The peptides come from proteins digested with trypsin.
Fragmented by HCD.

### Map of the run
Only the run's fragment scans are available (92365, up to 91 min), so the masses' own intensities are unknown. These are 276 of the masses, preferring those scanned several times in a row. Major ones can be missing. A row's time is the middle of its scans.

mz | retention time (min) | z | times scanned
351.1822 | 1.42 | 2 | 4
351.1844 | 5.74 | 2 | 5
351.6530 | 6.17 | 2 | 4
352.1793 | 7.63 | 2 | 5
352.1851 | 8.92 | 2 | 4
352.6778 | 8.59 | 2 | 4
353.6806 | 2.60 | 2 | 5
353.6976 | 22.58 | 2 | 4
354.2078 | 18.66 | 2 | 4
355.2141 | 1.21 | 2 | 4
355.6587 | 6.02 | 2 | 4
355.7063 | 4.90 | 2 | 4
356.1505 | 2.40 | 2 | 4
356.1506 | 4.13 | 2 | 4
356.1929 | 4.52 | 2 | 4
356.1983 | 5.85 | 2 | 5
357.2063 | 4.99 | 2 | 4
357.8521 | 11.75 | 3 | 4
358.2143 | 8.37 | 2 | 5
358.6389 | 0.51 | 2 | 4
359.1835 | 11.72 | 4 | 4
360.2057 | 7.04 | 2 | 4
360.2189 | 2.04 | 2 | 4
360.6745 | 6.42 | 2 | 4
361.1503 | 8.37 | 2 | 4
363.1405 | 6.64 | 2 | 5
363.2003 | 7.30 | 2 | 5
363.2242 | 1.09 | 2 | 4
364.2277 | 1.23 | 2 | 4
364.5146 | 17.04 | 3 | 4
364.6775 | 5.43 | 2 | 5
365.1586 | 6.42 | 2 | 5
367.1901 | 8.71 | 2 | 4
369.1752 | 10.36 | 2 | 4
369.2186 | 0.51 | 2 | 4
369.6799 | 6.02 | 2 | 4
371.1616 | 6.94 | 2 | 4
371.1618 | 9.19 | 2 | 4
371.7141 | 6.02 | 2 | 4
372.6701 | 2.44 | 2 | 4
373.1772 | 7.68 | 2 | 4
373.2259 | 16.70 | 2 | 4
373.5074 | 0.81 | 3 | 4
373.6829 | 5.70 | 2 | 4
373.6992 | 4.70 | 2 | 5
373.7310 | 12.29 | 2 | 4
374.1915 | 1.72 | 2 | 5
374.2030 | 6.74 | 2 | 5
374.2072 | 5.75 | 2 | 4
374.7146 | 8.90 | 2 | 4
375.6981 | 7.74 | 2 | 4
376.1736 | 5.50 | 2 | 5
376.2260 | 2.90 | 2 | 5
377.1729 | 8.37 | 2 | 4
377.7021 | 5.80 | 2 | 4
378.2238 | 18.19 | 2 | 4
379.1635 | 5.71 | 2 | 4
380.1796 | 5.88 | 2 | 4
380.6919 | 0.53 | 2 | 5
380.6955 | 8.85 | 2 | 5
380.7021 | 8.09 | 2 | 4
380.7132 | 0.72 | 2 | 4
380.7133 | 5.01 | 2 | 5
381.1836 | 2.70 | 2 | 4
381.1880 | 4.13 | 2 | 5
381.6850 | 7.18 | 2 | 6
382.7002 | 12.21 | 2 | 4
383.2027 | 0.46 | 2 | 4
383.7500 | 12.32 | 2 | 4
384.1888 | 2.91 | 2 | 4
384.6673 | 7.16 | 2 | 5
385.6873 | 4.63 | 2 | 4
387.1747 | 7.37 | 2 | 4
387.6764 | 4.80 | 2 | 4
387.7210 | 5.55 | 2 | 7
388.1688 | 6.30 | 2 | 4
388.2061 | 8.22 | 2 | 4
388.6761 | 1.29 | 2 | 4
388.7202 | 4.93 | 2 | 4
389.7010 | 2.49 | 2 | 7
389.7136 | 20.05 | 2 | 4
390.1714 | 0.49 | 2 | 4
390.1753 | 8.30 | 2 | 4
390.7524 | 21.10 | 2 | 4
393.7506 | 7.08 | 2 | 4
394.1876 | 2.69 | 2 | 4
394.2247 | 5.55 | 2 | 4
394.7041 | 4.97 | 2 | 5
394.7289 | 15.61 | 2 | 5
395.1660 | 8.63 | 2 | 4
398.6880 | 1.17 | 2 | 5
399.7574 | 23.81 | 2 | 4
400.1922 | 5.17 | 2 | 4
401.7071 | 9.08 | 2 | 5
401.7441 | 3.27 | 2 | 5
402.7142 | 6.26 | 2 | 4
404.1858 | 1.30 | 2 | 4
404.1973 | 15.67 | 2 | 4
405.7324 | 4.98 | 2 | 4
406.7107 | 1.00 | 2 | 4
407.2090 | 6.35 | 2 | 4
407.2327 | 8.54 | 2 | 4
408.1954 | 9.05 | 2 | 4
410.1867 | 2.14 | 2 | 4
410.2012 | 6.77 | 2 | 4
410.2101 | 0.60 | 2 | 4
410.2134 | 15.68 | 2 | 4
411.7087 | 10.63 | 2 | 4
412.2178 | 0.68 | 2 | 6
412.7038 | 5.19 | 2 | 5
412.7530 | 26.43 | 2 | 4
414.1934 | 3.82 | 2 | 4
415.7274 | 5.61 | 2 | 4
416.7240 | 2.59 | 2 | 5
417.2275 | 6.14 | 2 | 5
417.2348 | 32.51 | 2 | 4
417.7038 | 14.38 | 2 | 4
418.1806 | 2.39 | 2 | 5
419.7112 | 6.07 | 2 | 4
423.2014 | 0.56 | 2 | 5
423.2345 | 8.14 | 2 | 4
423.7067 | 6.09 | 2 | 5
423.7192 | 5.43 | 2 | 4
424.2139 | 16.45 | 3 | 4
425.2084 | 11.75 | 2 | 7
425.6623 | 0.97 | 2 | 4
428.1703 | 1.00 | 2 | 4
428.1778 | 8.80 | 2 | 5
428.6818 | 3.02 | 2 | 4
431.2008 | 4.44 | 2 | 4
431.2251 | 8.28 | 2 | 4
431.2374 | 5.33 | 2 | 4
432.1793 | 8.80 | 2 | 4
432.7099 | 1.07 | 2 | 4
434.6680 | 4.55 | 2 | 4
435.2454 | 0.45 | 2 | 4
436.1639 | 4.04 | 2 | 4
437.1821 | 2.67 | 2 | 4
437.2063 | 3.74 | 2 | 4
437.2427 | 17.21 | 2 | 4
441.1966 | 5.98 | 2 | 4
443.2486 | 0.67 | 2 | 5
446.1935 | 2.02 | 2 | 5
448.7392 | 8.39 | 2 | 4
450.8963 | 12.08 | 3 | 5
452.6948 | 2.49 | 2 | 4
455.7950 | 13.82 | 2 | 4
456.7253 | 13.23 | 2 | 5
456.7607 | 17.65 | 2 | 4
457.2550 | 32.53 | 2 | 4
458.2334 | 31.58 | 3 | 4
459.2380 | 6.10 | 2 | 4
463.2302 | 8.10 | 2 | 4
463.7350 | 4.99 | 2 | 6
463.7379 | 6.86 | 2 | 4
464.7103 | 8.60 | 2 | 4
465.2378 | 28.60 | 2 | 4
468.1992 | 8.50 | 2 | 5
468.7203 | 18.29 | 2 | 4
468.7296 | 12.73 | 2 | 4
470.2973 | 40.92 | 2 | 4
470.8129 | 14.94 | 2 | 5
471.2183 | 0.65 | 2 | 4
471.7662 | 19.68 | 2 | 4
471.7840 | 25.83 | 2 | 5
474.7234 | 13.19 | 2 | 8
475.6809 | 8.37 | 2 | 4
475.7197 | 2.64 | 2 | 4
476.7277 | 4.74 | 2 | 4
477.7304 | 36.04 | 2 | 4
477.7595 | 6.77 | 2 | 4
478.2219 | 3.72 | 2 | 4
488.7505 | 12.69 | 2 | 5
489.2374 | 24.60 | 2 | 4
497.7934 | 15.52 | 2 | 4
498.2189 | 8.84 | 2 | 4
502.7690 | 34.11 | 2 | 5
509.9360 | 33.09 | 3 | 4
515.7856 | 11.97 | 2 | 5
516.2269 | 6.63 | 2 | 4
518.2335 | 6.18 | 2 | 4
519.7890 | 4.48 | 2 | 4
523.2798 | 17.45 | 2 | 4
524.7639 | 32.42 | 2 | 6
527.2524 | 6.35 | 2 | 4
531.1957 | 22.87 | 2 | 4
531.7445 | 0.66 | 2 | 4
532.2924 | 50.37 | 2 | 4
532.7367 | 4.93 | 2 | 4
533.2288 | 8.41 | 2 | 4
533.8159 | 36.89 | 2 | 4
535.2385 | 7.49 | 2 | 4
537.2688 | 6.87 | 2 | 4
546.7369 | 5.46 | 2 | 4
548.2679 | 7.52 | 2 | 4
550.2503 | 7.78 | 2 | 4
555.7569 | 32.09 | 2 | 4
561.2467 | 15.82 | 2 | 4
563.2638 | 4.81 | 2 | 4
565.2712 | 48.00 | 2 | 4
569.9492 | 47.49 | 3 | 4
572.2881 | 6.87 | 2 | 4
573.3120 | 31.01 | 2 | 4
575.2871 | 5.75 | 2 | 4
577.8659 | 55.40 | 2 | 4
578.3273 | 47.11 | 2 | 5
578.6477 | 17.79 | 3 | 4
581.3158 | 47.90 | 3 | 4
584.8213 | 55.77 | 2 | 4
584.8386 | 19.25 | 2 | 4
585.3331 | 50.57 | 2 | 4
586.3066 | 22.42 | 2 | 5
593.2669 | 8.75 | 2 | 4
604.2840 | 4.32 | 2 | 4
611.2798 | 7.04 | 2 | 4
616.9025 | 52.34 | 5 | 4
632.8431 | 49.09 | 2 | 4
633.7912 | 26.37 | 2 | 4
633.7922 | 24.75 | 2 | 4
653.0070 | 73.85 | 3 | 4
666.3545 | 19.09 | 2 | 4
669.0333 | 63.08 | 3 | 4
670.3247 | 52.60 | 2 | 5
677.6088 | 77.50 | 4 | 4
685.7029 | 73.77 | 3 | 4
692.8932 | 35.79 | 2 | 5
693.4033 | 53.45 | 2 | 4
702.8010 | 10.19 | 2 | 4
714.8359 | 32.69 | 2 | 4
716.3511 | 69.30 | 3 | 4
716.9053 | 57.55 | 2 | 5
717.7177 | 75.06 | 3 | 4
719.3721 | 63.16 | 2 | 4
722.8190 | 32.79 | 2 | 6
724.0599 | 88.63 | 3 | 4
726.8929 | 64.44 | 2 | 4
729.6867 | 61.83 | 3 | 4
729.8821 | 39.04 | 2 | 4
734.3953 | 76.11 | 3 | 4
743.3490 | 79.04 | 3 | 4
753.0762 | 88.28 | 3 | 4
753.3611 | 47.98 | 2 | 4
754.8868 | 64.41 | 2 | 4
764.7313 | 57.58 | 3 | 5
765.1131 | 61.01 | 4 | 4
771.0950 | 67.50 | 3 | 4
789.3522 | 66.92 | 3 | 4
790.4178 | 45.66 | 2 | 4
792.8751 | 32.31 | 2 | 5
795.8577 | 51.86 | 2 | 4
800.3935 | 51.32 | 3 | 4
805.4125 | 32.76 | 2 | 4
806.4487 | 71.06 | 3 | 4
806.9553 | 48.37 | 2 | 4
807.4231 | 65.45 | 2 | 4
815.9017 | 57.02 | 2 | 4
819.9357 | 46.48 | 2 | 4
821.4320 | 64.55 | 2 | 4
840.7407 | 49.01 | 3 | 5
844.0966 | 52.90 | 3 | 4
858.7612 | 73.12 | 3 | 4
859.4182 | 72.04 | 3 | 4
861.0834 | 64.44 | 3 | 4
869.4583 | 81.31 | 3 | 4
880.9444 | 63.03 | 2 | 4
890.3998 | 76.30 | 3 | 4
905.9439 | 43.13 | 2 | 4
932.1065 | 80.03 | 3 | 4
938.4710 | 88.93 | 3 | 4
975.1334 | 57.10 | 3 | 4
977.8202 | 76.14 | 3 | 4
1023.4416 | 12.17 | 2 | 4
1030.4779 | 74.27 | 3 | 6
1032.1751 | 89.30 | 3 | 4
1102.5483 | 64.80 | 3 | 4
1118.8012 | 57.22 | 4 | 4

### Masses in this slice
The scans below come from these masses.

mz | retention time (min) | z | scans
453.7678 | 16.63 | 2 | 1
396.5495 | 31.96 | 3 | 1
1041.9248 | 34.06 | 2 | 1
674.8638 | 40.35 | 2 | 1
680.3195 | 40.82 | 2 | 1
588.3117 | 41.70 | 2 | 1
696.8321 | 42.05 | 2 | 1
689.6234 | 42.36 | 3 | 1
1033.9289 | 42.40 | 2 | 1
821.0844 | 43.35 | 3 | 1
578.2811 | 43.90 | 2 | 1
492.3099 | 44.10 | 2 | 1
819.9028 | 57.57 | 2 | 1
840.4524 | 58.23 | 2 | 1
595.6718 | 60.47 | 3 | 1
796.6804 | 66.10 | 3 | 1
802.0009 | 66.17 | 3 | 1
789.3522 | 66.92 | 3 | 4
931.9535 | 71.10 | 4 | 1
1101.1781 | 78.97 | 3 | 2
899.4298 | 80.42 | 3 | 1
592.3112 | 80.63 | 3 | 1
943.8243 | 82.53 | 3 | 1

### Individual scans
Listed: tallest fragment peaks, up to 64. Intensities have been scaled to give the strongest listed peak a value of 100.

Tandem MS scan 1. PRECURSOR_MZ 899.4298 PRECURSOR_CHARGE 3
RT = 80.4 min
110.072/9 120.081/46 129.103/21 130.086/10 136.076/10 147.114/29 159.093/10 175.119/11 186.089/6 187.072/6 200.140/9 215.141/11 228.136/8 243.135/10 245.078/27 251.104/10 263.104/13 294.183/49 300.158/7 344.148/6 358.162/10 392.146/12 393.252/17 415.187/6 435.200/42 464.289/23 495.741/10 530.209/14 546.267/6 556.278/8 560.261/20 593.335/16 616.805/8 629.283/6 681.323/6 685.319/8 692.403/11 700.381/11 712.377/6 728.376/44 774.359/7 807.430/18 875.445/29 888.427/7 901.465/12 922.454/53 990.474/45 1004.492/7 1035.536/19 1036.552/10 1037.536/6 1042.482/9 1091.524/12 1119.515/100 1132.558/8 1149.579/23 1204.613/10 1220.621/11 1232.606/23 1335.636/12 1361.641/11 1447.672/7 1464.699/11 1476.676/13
Matched peaks: 147.114 y(1); 294.183 y(2); 393.252 y(3); 464.289 y(4); 593.335 y(5); 692.403 y(6); 807.430 y(7); 922.454 y(8); 1035.536 y(9); 1149.579 y(10); 1220.621 y(11); 1335.636 y(12); 1464.699 y(13); 435.200 b(3); 728.376 b(6); 875.445 b(7); 990.474 b(8); 495.741 b(8)++; 1119.515 b(9); 560.261 b(9)++; 1232.606 b(10); 616.805 b(10)++; 1361.641 b(11); 681.323 b(11)++; 1476.676 b(12); 774.359 b(13)++; 129.103 y(1)-H2O; 130.086 y(1)-NH3; 1132.558 y(10)-NH3; 1447.672 y(13)-NH3; 251.104 a(2); 700.381 a(6); 1091.524 a(9); 1204.613 a(10); 186.089 internal AN; 187.072 internal DA; 200.140 internal NL-CO; 215.141 internal EI-CO; 228.136 internal NL; 243.135 internal EI; 245.078 internal DE; 263.104 internal FD; 300.158 internal VEA; 344.148 internal LDD; 358.162 internal DEI; 392.146 internal FDE; 415.187 internal DVEA; 556.278 internal PPVFD; 685.319 internal PPVFDE; 120.081 immonium F; 136.076 immonium Y
Suggested sequence: DYRPPVFDEIEDANLDDVEAVFK 99%

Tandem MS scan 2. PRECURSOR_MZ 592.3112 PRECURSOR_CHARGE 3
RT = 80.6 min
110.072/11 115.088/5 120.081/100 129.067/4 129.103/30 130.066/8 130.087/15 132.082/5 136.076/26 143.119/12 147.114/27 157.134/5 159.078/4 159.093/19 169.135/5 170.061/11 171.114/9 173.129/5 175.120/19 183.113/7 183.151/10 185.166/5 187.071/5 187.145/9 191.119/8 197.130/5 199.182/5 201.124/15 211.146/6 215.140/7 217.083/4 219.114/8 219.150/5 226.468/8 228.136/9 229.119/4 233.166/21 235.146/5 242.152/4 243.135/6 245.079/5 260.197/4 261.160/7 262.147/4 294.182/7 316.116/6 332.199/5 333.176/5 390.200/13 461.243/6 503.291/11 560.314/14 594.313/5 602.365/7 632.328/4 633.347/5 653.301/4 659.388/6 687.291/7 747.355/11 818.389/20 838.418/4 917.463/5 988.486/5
Matched peaks: 147.114 y(1); 333.176 y(3); 390.200 y(4); 503.291 y(5); 632.328 y(6); 747.355 y(7); 818.389 y(8); 917.463 y(9); 988.486 y(10); 219.114 b(2); 332.199 b(3); 461.243 b(4); 560.314 b(5); 659.388 b(6); 129.103 y(1)-H2O; 130.087 y(1)-NH3; 191.119 a(2); 129.067 internal GA; 143.119 internal AV-CO; 159.078 internal AD-CO; 171.114 internal AV; 187.071 internal AD; 201.124 internal EV-CO; 215.140 internal LE-CO; 217.083 internal DE-CO; 228.136 internal VQ; 229.119 internal EV; 242.152 internal AVA; 243.135 internal LE; 245.079 internal DE; 316.116 internal ADE; 120.081 immonium F
Suggested sequence: FALEVVQAVADEIGADK 99%

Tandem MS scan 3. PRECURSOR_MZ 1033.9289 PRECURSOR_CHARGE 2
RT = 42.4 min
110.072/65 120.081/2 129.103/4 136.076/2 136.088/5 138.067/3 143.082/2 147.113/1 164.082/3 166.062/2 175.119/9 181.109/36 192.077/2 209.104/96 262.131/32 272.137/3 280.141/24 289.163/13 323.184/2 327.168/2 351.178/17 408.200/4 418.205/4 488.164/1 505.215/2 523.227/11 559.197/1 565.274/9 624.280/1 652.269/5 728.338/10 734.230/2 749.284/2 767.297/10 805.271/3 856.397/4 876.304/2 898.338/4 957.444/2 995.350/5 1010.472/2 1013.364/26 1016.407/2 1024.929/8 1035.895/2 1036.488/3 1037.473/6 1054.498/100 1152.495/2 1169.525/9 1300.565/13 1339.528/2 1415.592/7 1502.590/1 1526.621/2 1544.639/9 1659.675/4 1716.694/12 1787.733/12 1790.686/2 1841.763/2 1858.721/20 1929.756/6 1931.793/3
Matched peaks: 175.119 y(1); 289.163 y(2); 418.205 y(3); 565.274 y(4); 728.338 y(5); 856.397 y(6); 957.444 y(7); 1054.498 y(8); 1169.525 y(9); 1300.565 y(10); 1415.592 y(11); 1544.639 y(12); 1659.675 y(13); 1716.694 y(14); 1787.733 y(15); 209.104 b(2); 280.141 b(3); 351.178 b(4); 408.200 b(5); 523.227 b(6); 652.269 b(7); 767.297 b(8); 898.338 b(9); 1013.364 b(10); 1339.528 b(13); 1502.590 b(14); 272.137 y(2)-NH3; 1036.488 y(8)-H2O; 1037.473 y(8)-NH3; 1152.495 y(9)-NH3; 1526.621 y(12)-H2O; 262.131 b(3)-H2O; 505.215 b(6)-H2O; 749.284 b(8)-H2O; 995.350 b(10)-H2O; 181.109 a(2); 323.184 a(4); 1024.929 precursor-H2O++; 143.082 internal AA; 327.168 internal PTQ; 110.072 immonium H; 120.081 immonium F; 136.076 immonium Y
Suggested sequence: HAAAGDEDMDPTQYFENR 99%

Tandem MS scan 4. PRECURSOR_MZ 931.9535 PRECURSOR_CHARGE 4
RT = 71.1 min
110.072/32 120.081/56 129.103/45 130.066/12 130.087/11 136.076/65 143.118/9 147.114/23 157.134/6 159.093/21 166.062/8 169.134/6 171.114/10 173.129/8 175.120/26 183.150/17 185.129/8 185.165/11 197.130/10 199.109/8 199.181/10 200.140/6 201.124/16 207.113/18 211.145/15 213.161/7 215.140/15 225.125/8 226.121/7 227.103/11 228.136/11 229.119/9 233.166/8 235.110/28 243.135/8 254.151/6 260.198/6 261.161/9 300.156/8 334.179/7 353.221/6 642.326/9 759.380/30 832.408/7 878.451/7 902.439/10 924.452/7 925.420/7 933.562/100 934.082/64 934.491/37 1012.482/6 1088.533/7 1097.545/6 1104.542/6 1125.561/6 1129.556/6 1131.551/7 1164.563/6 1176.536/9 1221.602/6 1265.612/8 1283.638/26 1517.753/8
Matched peaks: 175.120 y(1); 902.439 y(9); 1129.556 y(11); 1283.638 y(13); 642.326 y(13)++; 1517.753 y(15); 759.380 y(15)++; 235.110 b(2); 334.179 b(3); 1104.542 b(19)++; 1221.602 b(21)++; 300.156 y(6)-H2O++; 207.113 a(2); 110.072 immonium H; 120.081 immonium F; 136.076 immonium Y
Suggested sequence: YAVESYLEQILSHGFFHADPHPGNIAVDDVNGGR 60%

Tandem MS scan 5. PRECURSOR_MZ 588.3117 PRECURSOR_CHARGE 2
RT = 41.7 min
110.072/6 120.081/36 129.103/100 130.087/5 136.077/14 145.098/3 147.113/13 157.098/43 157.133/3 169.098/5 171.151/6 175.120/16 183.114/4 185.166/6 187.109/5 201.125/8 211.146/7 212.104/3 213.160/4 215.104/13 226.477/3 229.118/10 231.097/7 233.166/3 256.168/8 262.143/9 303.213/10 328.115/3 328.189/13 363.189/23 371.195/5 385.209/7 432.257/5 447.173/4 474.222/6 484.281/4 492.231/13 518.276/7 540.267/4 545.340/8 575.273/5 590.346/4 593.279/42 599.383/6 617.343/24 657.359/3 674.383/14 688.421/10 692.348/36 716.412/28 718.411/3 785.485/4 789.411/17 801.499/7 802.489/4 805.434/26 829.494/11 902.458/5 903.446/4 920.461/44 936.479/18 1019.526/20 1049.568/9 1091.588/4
Matched peaks: 147.113 y(1); 262.143 y(2); 363.189 y(3); 492.231 y(4); 593.279 y(5); 692.348 y(6); 805.434 y(7); 920.461 y(8); 1019.526 y(9); 157.098 b(2); 256.168 b(3); 371.195 b(4); 484.281 b(5); 130.087 y(1)-NH3; 474.222 y(4)-H2O; 575.273 y(5)-H2O; 902.458 y(8)-H2O; 129.103 a(2); 183.114 internal VT-H2O; 185.166 internal LV-CO; 187.109 internal VD-CO; 201.125 internal VT; 213.160 internal LV; 215.104 internal VD; 229.118 internal DL; 231.097 internal TE; 328.189 internal VDL; 447.173 internal TETD
Suggested sequence: GVVDLVTETDK 99%

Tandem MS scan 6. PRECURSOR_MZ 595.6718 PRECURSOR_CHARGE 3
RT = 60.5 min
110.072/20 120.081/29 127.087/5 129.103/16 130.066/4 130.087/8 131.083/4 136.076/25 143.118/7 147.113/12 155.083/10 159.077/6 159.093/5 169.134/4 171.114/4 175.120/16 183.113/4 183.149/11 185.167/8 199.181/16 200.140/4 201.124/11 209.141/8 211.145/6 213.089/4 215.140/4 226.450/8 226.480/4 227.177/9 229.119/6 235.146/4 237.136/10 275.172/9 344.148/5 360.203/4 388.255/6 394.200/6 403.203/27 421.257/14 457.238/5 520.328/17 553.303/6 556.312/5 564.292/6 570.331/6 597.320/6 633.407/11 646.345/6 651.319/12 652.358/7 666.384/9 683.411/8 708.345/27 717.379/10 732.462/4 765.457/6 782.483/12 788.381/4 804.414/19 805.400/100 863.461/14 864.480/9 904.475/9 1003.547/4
Matched peaks: 175.120 y(1); 360.203 y(3); 564.292 y(5); 651.319 y(6); 708.345 y(7); 805.400 y(8); 403.203 y(8)++; 904.475 y(9); 1003.547 y(10); 227.177 b(2); 570.331 b(6); 683.411 b(7); 782.483 b(8); 788.381 y(8)-NH3; 394.200 y(8)-H2O++; 553.303 b(6)-NH3; 666.384 b(7)-NH3; 765.457 b(8)-NH3; 199.181 a(2); 127.087 internal PG-CO; 131.083 internal TG-CO; 143.118 internal GI-CO; 155.083 internal PG; 159.077 internal TG; 171.114 internal GI; 120.081 immonium F
Suggested sequence: LLNATGIVVVPGSGFGQR 99%

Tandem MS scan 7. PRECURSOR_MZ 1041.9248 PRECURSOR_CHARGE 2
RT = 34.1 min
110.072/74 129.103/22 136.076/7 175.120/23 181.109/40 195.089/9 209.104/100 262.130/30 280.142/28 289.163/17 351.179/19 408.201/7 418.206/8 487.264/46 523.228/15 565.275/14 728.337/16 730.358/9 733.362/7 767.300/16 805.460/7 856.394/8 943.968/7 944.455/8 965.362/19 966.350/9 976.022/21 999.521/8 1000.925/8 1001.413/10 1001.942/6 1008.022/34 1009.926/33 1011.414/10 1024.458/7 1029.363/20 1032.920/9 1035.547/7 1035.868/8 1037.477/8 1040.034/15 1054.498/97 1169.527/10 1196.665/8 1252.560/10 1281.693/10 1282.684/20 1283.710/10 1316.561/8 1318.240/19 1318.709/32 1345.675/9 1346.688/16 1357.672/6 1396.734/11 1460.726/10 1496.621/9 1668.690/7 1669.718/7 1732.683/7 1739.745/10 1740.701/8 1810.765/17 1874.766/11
Against scan 3, the neutral mass is about 15.99 Da heavier. Recurring here: scan 3's y(1), y(2), y(3), y(4), y(5), y(6), y(8) and y(9). Moved by the same mass: scan 3's b(10) to 1029.363, y(10) to 1316.561, y(14) to 1732.683.
Matched peaks: 175.120 y(1); 289.163 y(2); 418.206 y(3); 565.275 y(4); 728.337 y(5); 856.394 y(6); 1054.498 y(8); 1169.527 y(9); 1316.561 y(10); 1732.683 y(14); 1874.766 y(16); 209.104 b(2); 280.142 b(3); 351.179 b(4); 408.201 b(5); 523.228 b(6); 767.300 b(8); 1029.363 b(10); 1037.477 y(8)-NH3; 1252.560 y(10)-CH4SO; 1668.690 y(14)-CH4SO; 1810.765 y(16)-CH4SO; 262.130 b(3)-H2O; 965.362 b(10)-CH4SO; 181.109 a(2); 1009.926 precursor-CH4SO++; 1032.920 precursor-H2O++; 110.072 immonium H; 136.076 immonium Y
Suggested sequence: HAAAGDEDM[Oxidation]DPTQYFENR 99%

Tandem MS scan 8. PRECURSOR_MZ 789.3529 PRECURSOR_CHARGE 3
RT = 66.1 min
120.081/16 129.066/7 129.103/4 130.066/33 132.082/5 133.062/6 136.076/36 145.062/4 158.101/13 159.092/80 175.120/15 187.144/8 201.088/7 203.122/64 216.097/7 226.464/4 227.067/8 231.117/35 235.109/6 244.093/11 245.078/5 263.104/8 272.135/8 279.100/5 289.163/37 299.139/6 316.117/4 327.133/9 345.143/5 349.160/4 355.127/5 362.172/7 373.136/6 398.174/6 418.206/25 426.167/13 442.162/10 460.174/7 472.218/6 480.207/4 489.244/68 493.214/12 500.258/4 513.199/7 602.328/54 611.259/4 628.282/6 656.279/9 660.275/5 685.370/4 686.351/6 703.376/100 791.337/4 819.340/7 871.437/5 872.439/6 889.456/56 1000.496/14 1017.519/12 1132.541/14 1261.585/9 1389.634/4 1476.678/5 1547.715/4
Matched peaks: 175.120 y(1); 289.163 y(2); 418.206 y(3); 489.244 y(4); 602.328 y(5); 703.376 y(6); 889.456 y(7); 1017.519 y(8); 1132.541 y(9); 1261.585 y(10); 1389.634 y(12); 1476.678 y(13); 1547.715 y(14); 231.117 b(2); 493.214 b(4); 656.279 b(5); 819.340 b(6); 272.135 y(2)-NH3; 472.218 y(4)-NH3; 685.370 y(6)-H2O; 686.351 y(6)-NH3; 1000.496 y(8)-NH3; 500.258 y(8)-H2O++; 203.122 a(2); 628.282 a(5); 129.066 internal GA; 145.062 internal SG; 201.088 internal AE; 216.097 internal ASG; 227.067 internal ED-H2O; 235.109 internal YA; 244.093 internal DQ; 245.078 internal ED; 263.104 internal FD; 279.100 internal DY; 299.139 internal YY-CO; 316.117 internal AED; 327.133 internal YY; 345.143 internal SGAE; 355.127 internal EDQ-H2O; 362.172 internal VFD; 373.136 internal EDQ; 398.174 internal YYA; 426.167 internal FDY; 442.162 internal DYY; 513.199 internal DYYA; 120.081 immonium F; 136.076 immonium Y; 159.092 immonium W
Suggested sequence: MVFDYYASGAEDQWTLAENR 99%

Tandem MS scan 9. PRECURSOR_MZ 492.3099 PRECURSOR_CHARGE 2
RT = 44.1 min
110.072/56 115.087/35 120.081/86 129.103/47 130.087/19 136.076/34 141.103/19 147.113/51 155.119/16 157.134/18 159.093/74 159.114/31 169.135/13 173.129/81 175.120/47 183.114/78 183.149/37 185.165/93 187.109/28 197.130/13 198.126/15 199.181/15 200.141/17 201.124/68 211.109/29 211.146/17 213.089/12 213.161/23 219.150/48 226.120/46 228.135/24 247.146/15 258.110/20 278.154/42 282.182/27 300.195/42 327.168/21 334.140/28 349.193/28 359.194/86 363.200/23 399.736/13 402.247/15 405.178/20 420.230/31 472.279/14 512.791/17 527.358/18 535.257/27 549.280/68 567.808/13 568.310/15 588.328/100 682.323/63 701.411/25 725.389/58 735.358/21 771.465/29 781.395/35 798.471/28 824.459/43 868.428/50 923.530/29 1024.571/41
Matched peaks: 147.113 y(1); 359.194 y(3); 472.279 y(4); 771.465 y(7); 213.161 b(2); 300.195 b(3); 129.103 y(1)-H2O; 130.087 y(1)-NH3; 282.182 b(3)-H2O; 185.165 a(2)
Suggested sequence: VISVLLPDK 75%
Likely co-fragmented peptide: LSVFDAAMK, 2+, precursor 491.26. Ions: 201.124 b(2); 278.154 y(2); 349.193 y(3); 420.230 y(4); 535.257 y(5); 682.323 y(6); 781.395 y(7); 868.428 y(8)

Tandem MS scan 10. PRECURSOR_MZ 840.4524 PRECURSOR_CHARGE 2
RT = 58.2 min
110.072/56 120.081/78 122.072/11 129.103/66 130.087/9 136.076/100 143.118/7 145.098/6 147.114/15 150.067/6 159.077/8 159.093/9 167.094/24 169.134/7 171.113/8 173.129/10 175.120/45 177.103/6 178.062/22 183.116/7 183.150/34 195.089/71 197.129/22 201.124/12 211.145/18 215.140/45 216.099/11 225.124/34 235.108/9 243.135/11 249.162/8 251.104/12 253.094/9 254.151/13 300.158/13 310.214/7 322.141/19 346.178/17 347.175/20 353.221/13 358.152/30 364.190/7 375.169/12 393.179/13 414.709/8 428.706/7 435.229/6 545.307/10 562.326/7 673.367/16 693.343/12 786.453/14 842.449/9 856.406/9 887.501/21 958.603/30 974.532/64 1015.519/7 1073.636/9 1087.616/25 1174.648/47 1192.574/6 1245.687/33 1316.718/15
Matched peaks: 175.120 y(1); 545.307 y(5); 673.367 y(6); 786.453 y(7); 887.501 y(8); 974.532 y(9); 1087.616 y(10); 1174.648 y(11); 1245.687 y(12); 1316.718 y(13); 201.124 b(2); 364.190 b(3); 435.229 b(4); 183.116 b(2)-H2O; 346.178 b(3)-H2O; 173.129 a(2); 300.158 internal AVE; 322.141 internal SYA; 393.179 internal SYAA; 136.076 immonium Y
Suggested sequence: ISYAASLSTLQAAVER 99%

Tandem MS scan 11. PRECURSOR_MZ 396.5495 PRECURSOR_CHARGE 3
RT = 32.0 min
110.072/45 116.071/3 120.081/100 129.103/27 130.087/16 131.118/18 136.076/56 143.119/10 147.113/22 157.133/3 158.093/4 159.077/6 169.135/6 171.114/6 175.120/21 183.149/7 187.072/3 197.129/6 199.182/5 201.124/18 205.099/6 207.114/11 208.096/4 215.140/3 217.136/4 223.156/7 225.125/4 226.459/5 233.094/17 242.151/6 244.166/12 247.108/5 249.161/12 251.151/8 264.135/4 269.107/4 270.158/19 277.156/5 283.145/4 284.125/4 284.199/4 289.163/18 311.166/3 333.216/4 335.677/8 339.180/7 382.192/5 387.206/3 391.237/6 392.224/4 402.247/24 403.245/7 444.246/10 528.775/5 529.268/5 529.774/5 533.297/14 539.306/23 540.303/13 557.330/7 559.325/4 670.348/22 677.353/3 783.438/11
Matched peaks: 175.120 y(1); 289.163 y(3); 402.247 y(4); 539.306 y(5); 270.158 y(5)++; 670.348 y(6); 335.677 y(6)++; 783.438 y(7); 392.224 y(7)++; 242.151 b(2); 158.093 y(1)-NH3; 529.268 y(9)-NH3++; 225.125 b(2)-NH3; 387.206 b(3)-H2O; 382.192 internal LMH; 110.072 immonium H; 136.076 immonium Y; 529.774 y(9)-NH3++ iso1
Suggested sequence: LQYLMHIGGR 99%

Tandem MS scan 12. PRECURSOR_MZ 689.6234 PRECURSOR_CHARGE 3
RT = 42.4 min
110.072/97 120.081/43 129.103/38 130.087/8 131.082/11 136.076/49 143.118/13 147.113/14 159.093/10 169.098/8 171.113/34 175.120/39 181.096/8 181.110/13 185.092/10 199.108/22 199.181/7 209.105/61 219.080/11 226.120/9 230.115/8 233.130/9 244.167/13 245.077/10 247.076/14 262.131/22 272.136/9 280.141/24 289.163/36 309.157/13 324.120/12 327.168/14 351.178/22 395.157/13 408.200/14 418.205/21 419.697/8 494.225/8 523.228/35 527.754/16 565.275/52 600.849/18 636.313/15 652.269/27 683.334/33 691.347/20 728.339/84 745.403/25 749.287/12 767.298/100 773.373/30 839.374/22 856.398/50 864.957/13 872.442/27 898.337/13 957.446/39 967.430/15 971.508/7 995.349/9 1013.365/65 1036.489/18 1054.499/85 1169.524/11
The same neutral mass as scan 3, at another charge and at about the same time. Shared peaks include scan 3's y(2), y(3), y(4), y(5), y(6), y(7), y(8) and y(9).
Matched peaks: 175.120 y(1); 289.163 y(2); 418.205 y(3); 565.275 y(4); 728.339 y(5); 856.398 y(6); 957.446 y(7); 1054.499 y(8); 527.754 y(8)++; 1169.524 y(9); 209.105 b(2); 280.141 b(3); 351.178 b(4); 408.200 b(5); 523.228 b(6); 652.269 b(7); 767.298 b(8); 898.337 b(9); 1013.365 b(10); 272.136 y(2)-NH3; 839.374 y(6)-NH3; 419.697 y(6)-H2O++; 1036.489 y(8)-H2O; 262.131 b(3)-H2O; 749.287 b(8)-H2O; 995.349 b(10)-H2O; 181.110 a(2); 171.113 internal PT-CO; 181.096 internal PT-H2O; 199.108 internal PT; 219.080 internal DM-CO; 230.115 internal TQ; 245.077 internal DE; 247.076 internal DM; 309.157 internal PTQ-H2O; 327.168 internal PTQ; 110.072 immonium H; 120.081 immonium F; 136.076 immonium Y
Suggested sequence: HAAAGDEDMDPTQYFENR 99%

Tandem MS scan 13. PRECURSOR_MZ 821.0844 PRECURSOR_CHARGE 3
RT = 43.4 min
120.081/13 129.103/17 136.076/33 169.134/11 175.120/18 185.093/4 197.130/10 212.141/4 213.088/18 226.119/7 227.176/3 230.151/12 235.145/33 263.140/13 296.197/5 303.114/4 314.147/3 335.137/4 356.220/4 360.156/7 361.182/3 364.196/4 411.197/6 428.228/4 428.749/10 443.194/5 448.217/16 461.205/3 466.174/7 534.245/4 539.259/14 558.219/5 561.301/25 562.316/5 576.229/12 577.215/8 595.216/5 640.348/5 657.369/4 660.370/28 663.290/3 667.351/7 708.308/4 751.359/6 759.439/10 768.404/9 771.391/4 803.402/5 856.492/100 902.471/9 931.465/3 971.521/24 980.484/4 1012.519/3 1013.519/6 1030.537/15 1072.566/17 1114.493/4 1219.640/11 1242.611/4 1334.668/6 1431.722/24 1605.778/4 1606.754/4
Matched peaks: 175.120 y(1); 361.182 y(3); 448.217 y(4); 561.301 y(5); 660.370 y(6); 759.439 y(7); 856.492 y(8); 428.749 y(8)++; 971.521 y(9); 1072.566 y(10); 1219.640 y(11); 1334.668 y(12); 1431.722 y(13); 263.140 b(2); 902.471 b(8); 1030.537 b(9); 1242.611 b(11); 771.391 y(14)-H2O++; 1012.519 b(9)-H2O; 1013.519 b(9)-NH3; 235.145 a(2); 169.134 internal PV-CO; 185.093 internal PD-CO; 197.130 internal PV; 212.141 internal TK-H2O; 213.088 internal PD; 226.119 internal PQ; 230.151 internal TK; 296.197 internal PVV; 314.147 internal QGQ; 360.156 internal PDF; 411.197 internal PQGQ; 461.205 internal PDFT; 539.259 internal PQGQQ; 576.229 internal PDFTD; 120.081 immonium F; 136.076 immonium Y
Suggested sequence: VYTKPQGQQPDFTDPVVLSADR 99%

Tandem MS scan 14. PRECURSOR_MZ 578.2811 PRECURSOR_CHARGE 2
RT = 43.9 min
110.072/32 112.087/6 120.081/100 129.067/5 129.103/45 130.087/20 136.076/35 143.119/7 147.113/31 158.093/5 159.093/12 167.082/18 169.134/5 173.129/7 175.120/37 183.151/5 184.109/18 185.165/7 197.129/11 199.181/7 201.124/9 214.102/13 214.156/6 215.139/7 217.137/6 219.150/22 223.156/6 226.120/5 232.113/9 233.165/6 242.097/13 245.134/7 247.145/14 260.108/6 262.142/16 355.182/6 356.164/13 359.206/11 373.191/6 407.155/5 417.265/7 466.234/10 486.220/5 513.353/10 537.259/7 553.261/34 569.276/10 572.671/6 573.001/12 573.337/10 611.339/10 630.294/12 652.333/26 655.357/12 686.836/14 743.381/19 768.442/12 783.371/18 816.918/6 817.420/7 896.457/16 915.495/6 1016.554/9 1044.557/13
Matched peaks: 147.113 y(1); 262.142 y(2); 466.234 y(4); 553.261 y(5); 652.333 y(6); 783.371 y(7); 896.457 y(8); 260.108 b(2); 373.191 b(3); 129.103 y(1)-H2O; 130.087 y(1)-NH3; 242.097 b(2)-H2O; 355.182 b(3)-H2O; 356.164 b(3)-NH3; 486.220 b(4)-H2O; 232.113 a(2); 569.276 precursor-H2O++; 407.155 internal SGFD; 120.081 immonium F
Suggested sequence: QMLMVSGFDK 99%

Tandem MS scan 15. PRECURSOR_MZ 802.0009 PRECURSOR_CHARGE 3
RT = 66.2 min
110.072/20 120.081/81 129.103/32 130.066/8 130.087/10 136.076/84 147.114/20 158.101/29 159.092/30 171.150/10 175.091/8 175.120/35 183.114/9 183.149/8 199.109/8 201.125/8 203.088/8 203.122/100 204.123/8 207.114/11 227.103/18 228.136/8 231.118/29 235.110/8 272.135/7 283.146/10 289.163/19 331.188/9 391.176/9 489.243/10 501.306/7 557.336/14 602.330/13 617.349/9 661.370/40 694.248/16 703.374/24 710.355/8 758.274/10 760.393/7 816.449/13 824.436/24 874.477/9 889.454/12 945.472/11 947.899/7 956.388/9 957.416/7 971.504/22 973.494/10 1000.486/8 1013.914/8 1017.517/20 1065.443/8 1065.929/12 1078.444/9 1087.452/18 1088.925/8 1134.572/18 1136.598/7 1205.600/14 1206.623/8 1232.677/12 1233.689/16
Relative to scan 8, the neutral mass is about 37.94 Da heavier. Shared peaks include that scan's b(2), y(1), y(2), y(4), y(5), y(6), y(7) and y(8).
Matched peaks: 175.120 y(1); 289.163 y(2); 489.243 y(4); 602.330 y(5); 703.374 y(6); 889.454 y(7); 1017.517 y(8); 1013.914 y(17)++; 1087.452 y(18)++; 231.118 b(2); 272.135 y(2)-NH3; 1000.486 y(8)-NH3; 1078.444 y(18)-H2O++; 203.122 a(2); 207.114 internal YA-CO; 235.110 internal YA; 120.081 immonium F; 136.076 immonium Y; 159.092 immonium W
Suggested sequence: MVFDYYASGAEDQWTLAENR, carrying a calcium ion in place of two protons (+37.947 Da) at an undetermined site 90%

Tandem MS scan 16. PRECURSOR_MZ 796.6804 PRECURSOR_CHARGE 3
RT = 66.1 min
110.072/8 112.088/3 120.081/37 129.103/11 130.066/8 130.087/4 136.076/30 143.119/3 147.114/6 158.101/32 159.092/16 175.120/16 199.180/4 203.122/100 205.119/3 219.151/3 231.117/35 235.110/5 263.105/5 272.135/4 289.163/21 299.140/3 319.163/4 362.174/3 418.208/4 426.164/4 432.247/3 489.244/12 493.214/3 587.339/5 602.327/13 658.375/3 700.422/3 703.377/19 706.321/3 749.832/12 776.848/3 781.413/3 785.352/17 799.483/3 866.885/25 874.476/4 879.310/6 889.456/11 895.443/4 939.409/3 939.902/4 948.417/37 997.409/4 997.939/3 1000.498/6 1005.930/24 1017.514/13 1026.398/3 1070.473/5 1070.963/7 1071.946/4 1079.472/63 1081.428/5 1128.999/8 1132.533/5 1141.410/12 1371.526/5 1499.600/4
Compared with scan 8, this peptide measures about 21.98 Da heavier. Shared peaks include that scan's y(2), y(3), y(4), y(5), y(6), y(7), y(8) and y(9).
Matched peaks: 175.120 y(1); 289.163 y(2); 418.208 y(3); 489.244 y(4); 602.327 y(5); 703.377 y(6); 889.456 y(7); 1017.514 y(8); 1132.533 y(9); 706.321 y(12)++; 749.832 y(13)++; 785.352 y(14)++; 866.885 y(15)++; 948.417 y(16)++; 1005.930 y(17)++; 1079.472 y(18)++; 1128.999 y(19)++; 231.117 b(2); 493.214 b(4); 1371.526 b(12); 272.135 y(2)-NH3; 1000.498 y(8)-NH3; 939.409 y(16)-H2O++; 939.902 y(16)-NH3++; 997.409 y(17)-NH3++; 203.122 a(2); 235.110 internal YA; 263.105 internal FD; 362.174 internal VFD; 112.088 immonium R-NH3; 120.081 immonium F; 136.076 immonium Y; 159.092 immonium W
Suggested sequence: MVFDYYASGAEDQWTLAENR plus a sodium ion in place of a proton (+21.982 Da), site not determined 90%

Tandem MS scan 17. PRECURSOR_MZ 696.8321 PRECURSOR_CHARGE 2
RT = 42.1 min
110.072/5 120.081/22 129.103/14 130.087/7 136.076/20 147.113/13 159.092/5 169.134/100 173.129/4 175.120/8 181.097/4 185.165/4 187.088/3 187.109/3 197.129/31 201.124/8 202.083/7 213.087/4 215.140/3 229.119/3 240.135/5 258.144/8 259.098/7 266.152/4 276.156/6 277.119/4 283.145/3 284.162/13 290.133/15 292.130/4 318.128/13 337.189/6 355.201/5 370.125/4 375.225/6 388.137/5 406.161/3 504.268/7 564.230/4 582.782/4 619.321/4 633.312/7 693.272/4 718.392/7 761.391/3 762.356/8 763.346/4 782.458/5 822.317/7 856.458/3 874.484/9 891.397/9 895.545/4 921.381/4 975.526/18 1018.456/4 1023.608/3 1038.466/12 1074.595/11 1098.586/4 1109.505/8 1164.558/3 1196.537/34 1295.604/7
Matched peaks: 147.113 y(1); 276.156 y(2); 504.268 y(4); 633.312 y(5); 762.356 y(6); 891.397 y(7); 129.103 y(1)-H2O; 130.087 y(1)-NH3; 258.144 y(2)-H2O
Suggested sequence: MIEKEEEVEEK 85%

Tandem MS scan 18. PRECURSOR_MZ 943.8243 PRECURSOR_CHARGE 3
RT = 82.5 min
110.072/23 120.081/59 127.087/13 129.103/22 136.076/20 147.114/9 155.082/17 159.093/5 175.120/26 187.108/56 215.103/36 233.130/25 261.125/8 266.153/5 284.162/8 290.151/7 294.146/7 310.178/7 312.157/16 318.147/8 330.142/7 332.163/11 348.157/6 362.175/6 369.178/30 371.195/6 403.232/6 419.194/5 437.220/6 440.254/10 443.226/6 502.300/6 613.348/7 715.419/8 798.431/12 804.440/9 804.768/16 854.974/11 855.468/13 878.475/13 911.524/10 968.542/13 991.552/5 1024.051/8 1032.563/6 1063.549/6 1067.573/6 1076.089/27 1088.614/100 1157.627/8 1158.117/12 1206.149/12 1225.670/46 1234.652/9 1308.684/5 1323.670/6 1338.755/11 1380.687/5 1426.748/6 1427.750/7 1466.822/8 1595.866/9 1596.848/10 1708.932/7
Matched peaks: 175.120 y(1); 290.151 y(2); 403.232 y(3); 502.300 y(4); 715.419 y(6); 878.475 y(7); 991.552 y(8); 1088.614 y(9); 1225.670 y(10); 613.348 y(10)++; 1338.755 y(11); 1466.822 y(12); 1595.866 y(13); 798.431 y(13)++; 1708.932 y(14); 854.974 y(14)++; 911.524 y(15)++; 968.542 y(16)++; 1032.563 y(17)++; 1076.089 y(18)++; 1157.627 y(19)++; 1206.149 y(20)++; 1234.652 y(21)++; 215.103 b(2); 362.175 b(3); 419.194 b(4); 1024.051 y(17)-NH3++; 1067.573 y(18)-NH3++; 187.108 a(2); 127.087 internal GP-CO; 155.082 internal GP; 233.130 internal PY-CO; 261.125 internal PY; 318.147 internal GPY; 330.142 internal SQN; 348.157 internal PYS; 371.195 internal LEQ; 443.226 internal SQNL; 110.072 immonium H; 120.081 immonium F; 136.076 immonium Y; 855.468 y(14)++ iso1
Suggested sequence: DVFGPYSQNLLEQIHPLYNVVLDR 99%

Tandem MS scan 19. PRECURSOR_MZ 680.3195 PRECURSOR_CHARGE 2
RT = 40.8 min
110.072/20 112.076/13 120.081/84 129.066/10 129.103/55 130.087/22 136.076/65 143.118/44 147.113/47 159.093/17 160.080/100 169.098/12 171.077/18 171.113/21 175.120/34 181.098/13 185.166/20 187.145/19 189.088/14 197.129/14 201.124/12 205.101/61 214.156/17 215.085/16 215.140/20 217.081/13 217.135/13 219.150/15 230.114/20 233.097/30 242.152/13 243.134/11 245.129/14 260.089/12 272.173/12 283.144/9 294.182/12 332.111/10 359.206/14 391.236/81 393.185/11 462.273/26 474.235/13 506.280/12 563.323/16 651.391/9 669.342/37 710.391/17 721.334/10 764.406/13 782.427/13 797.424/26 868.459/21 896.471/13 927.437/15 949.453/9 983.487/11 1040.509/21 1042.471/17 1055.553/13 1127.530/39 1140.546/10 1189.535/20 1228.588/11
Matched peaks: 147.113 y(1); 294.182 y(2); 391.236 y(3); 462.273 y(4); 563.323 y(5); 710.391 y(6); 797.424 y(7); 868.459 y(8); 983.487 y(9); 1040.509 y(10); 1228.588 y(12); 233.097 b(2); 129.103 y(1)-H2O; 130.087 y(1)-NH3; 215.085 b(2)-H2O; 205.101 a(2); 260.089 internal SGD; 120.081 immonium F
Suggested sequence: MTSGDASFTAPFK 99%
Likely co-fragmented peptide: TDDENIYISMR, 2+, precursor 678.81. Ions: 175.120 y(1); 217.081 b(2); 332.111 b(3); 506.280 y(4); 669.342 y(5); 782.427 y(6); 896.471 y(7); 1140.546 y(9)

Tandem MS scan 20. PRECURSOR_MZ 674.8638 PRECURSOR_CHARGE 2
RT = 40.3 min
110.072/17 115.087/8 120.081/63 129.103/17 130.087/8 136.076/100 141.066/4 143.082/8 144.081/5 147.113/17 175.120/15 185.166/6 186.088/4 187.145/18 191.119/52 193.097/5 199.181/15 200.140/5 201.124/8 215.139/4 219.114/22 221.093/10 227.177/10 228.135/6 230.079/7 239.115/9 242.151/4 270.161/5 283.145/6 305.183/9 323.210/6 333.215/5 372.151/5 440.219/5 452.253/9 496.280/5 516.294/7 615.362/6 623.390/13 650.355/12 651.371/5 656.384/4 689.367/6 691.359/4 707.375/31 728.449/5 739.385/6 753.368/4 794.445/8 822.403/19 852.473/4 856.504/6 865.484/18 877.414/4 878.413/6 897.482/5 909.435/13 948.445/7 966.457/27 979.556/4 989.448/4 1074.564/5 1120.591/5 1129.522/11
Matched peaks: 175.120 y(1); 516.294 y(5); 615.362 y(6); 728.449 y(7); 856.504 y(8); 201.124 a(2); 228.135 internal GVA; 136.076 immonium Y
Suggested sequence: EVTYQLVGVANR 99%
Likely co-fragmented peptide: AADNIAANLYSVK, 2+, precursor 675.36. Ions: 143.082 b(2); 147.113 y(1); 333.215 y(3); 372.151 b(4); 496.280 y(4); 794.445 y(7); 865.484 y(8)

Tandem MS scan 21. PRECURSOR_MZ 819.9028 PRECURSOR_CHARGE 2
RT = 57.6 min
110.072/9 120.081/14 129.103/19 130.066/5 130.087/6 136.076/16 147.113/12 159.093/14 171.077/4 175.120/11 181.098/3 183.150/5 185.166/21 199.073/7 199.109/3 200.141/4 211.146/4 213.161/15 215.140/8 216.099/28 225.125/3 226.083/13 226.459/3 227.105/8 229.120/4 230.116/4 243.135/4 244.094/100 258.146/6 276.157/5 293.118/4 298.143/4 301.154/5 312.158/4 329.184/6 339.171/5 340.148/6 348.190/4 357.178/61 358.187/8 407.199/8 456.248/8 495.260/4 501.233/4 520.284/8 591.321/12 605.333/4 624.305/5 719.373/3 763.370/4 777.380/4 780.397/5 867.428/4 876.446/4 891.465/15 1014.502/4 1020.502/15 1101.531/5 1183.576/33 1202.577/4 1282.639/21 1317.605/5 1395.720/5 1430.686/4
Matched peaks: 147.113 y(1); 276.157 y(2); 407.199 y(3); 520.284 y(4); 591.321 y(5); 719.373 y(6); 891.465 y(8); 1020.502 y(9); 1183.576 y(10); 1282.639 y(11); 1395.720 y(12); 244.094 b(2); 357.178 b(3); 456.248 b(4); 129.103 y(1)-H2O; 130.087 y(1)-NH3; 258.146 y(2)-H2O; 226.083 b(2)-H2O; 339.171 b(3)-H2O; 340.148 b(3)-NH3; 1101.531 b(10)-H2O; 216.099 a(2); 329.184 a(3); 185.166 internal IV-CO; 213.161 internal IV; 215.140 internal EI-CO; 225.125 internal EI-H2O; 230.116 internal TQ; 243.135 internal EI; 301.154 internal ATQ; 136.076 immonium Y
Suggested sequence: NEIVYEATQALMEK 99%

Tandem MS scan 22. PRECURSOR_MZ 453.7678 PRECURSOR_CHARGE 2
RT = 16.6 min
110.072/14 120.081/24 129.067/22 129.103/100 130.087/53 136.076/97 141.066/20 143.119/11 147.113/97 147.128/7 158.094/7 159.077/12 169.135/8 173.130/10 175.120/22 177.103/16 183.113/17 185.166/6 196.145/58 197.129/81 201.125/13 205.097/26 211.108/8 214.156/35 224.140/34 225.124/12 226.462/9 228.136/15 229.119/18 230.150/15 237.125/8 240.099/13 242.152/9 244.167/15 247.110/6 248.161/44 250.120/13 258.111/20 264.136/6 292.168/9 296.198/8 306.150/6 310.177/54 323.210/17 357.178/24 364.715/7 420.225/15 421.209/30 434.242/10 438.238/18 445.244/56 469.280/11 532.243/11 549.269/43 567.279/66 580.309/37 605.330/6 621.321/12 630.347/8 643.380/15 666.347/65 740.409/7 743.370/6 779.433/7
Matched peaks: no assignments
Suggested sequence: unknown

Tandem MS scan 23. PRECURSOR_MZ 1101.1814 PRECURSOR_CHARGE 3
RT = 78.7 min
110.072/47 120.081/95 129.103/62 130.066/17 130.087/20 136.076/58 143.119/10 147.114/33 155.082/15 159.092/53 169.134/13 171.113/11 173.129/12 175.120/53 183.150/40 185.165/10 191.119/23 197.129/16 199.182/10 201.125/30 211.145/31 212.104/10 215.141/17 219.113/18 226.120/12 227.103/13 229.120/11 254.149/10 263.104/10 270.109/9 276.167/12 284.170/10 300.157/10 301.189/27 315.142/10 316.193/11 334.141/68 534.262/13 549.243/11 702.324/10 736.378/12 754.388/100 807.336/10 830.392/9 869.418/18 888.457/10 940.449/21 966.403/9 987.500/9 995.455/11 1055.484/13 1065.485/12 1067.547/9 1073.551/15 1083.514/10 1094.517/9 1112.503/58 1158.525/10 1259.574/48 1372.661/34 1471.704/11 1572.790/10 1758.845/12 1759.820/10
Matched peaks: 147.114 y(1); 284.170 y(2); 754.388 y(7); 869.418 y(8); 940.449 y(9); 1055.484 y(10); 1112.503 y(11); 1259.574 y(12); 1372.661 y(13); 1471.704 y(14); 1572.790 y(15); 1758.845 y(17); 219.113 b(2); 334.141 b(3); 534.262 b(5); 995.455 b(8); 1158.525 b(9); 129.103 y(1)-H2O; 130.087 y(1)-NH3; 736.378 y(7)-H2O; 702.324 b(6)-H2O; 830.392 b(7)-H2O; 191.119 a(2); 173.129 internal LS-CO; 201.125 internal LS; 212.104 internal PN; 229.120 internal DL; 263.104 internal FD; 110.072 immonium H; 120.081 immonium F; 136.076 immonium Y; 159.092 immonium W
Suggested sequence: AFDLSWQFYGDNVGETVLFGDADPNSATHK 90%

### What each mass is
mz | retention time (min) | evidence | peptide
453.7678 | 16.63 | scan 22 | no label
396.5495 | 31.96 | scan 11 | LQYLMHIGGR
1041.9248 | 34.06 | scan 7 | HAAAGDEDM[Oxidation]DPTQYFENR
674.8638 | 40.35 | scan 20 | EVTYQLVGVANR
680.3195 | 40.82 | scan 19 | MTSGDASFTAPFK
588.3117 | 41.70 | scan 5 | GVVDLVTETDK
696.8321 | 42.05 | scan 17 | MIEKEEEVEEK
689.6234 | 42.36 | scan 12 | HAAAGDEDMDPTQYFENR
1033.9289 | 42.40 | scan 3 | HAAAGDEDMDPTQYFENR
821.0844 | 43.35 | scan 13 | VYTKPQGQQPDFTDPVVLSADR
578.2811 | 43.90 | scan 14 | QMLMVSGFDK
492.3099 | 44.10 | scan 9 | VISVLLPDK (uncertain)
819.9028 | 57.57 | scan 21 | NEIVYEATQALMEK
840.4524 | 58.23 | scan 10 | ISYAASLSTLQAAVER
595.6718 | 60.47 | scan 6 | LLNATGIVVVPGSGFGQR
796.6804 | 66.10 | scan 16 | MVFDYYASGAEDQWTLAENR plus a sodium ion in place of a proton (+21.982 Da), site not determined
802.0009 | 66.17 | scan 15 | MVFDYYASGAEDQWTLAENR and a calcium ion in place of two protons (+37.947 Da), position not fixed by the fragments
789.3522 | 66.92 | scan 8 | MVFDYYASGAEDQWTLAENR
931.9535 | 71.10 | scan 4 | YAVESYLEQILSHGFFHADPHPGNIAVDDVNGGR (uncertain)
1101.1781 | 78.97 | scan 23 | AFDLSWQFYGDNVGETVLFGDADPNSATHK
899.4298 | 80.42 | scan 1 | DYRPPVFDEIEDANLDDVEAVFK
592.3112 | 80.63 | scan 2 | FALEVVQAVADEIGADK
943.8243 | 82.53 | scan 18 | DVFGPYSQNLLEQIHPLYNVVLDR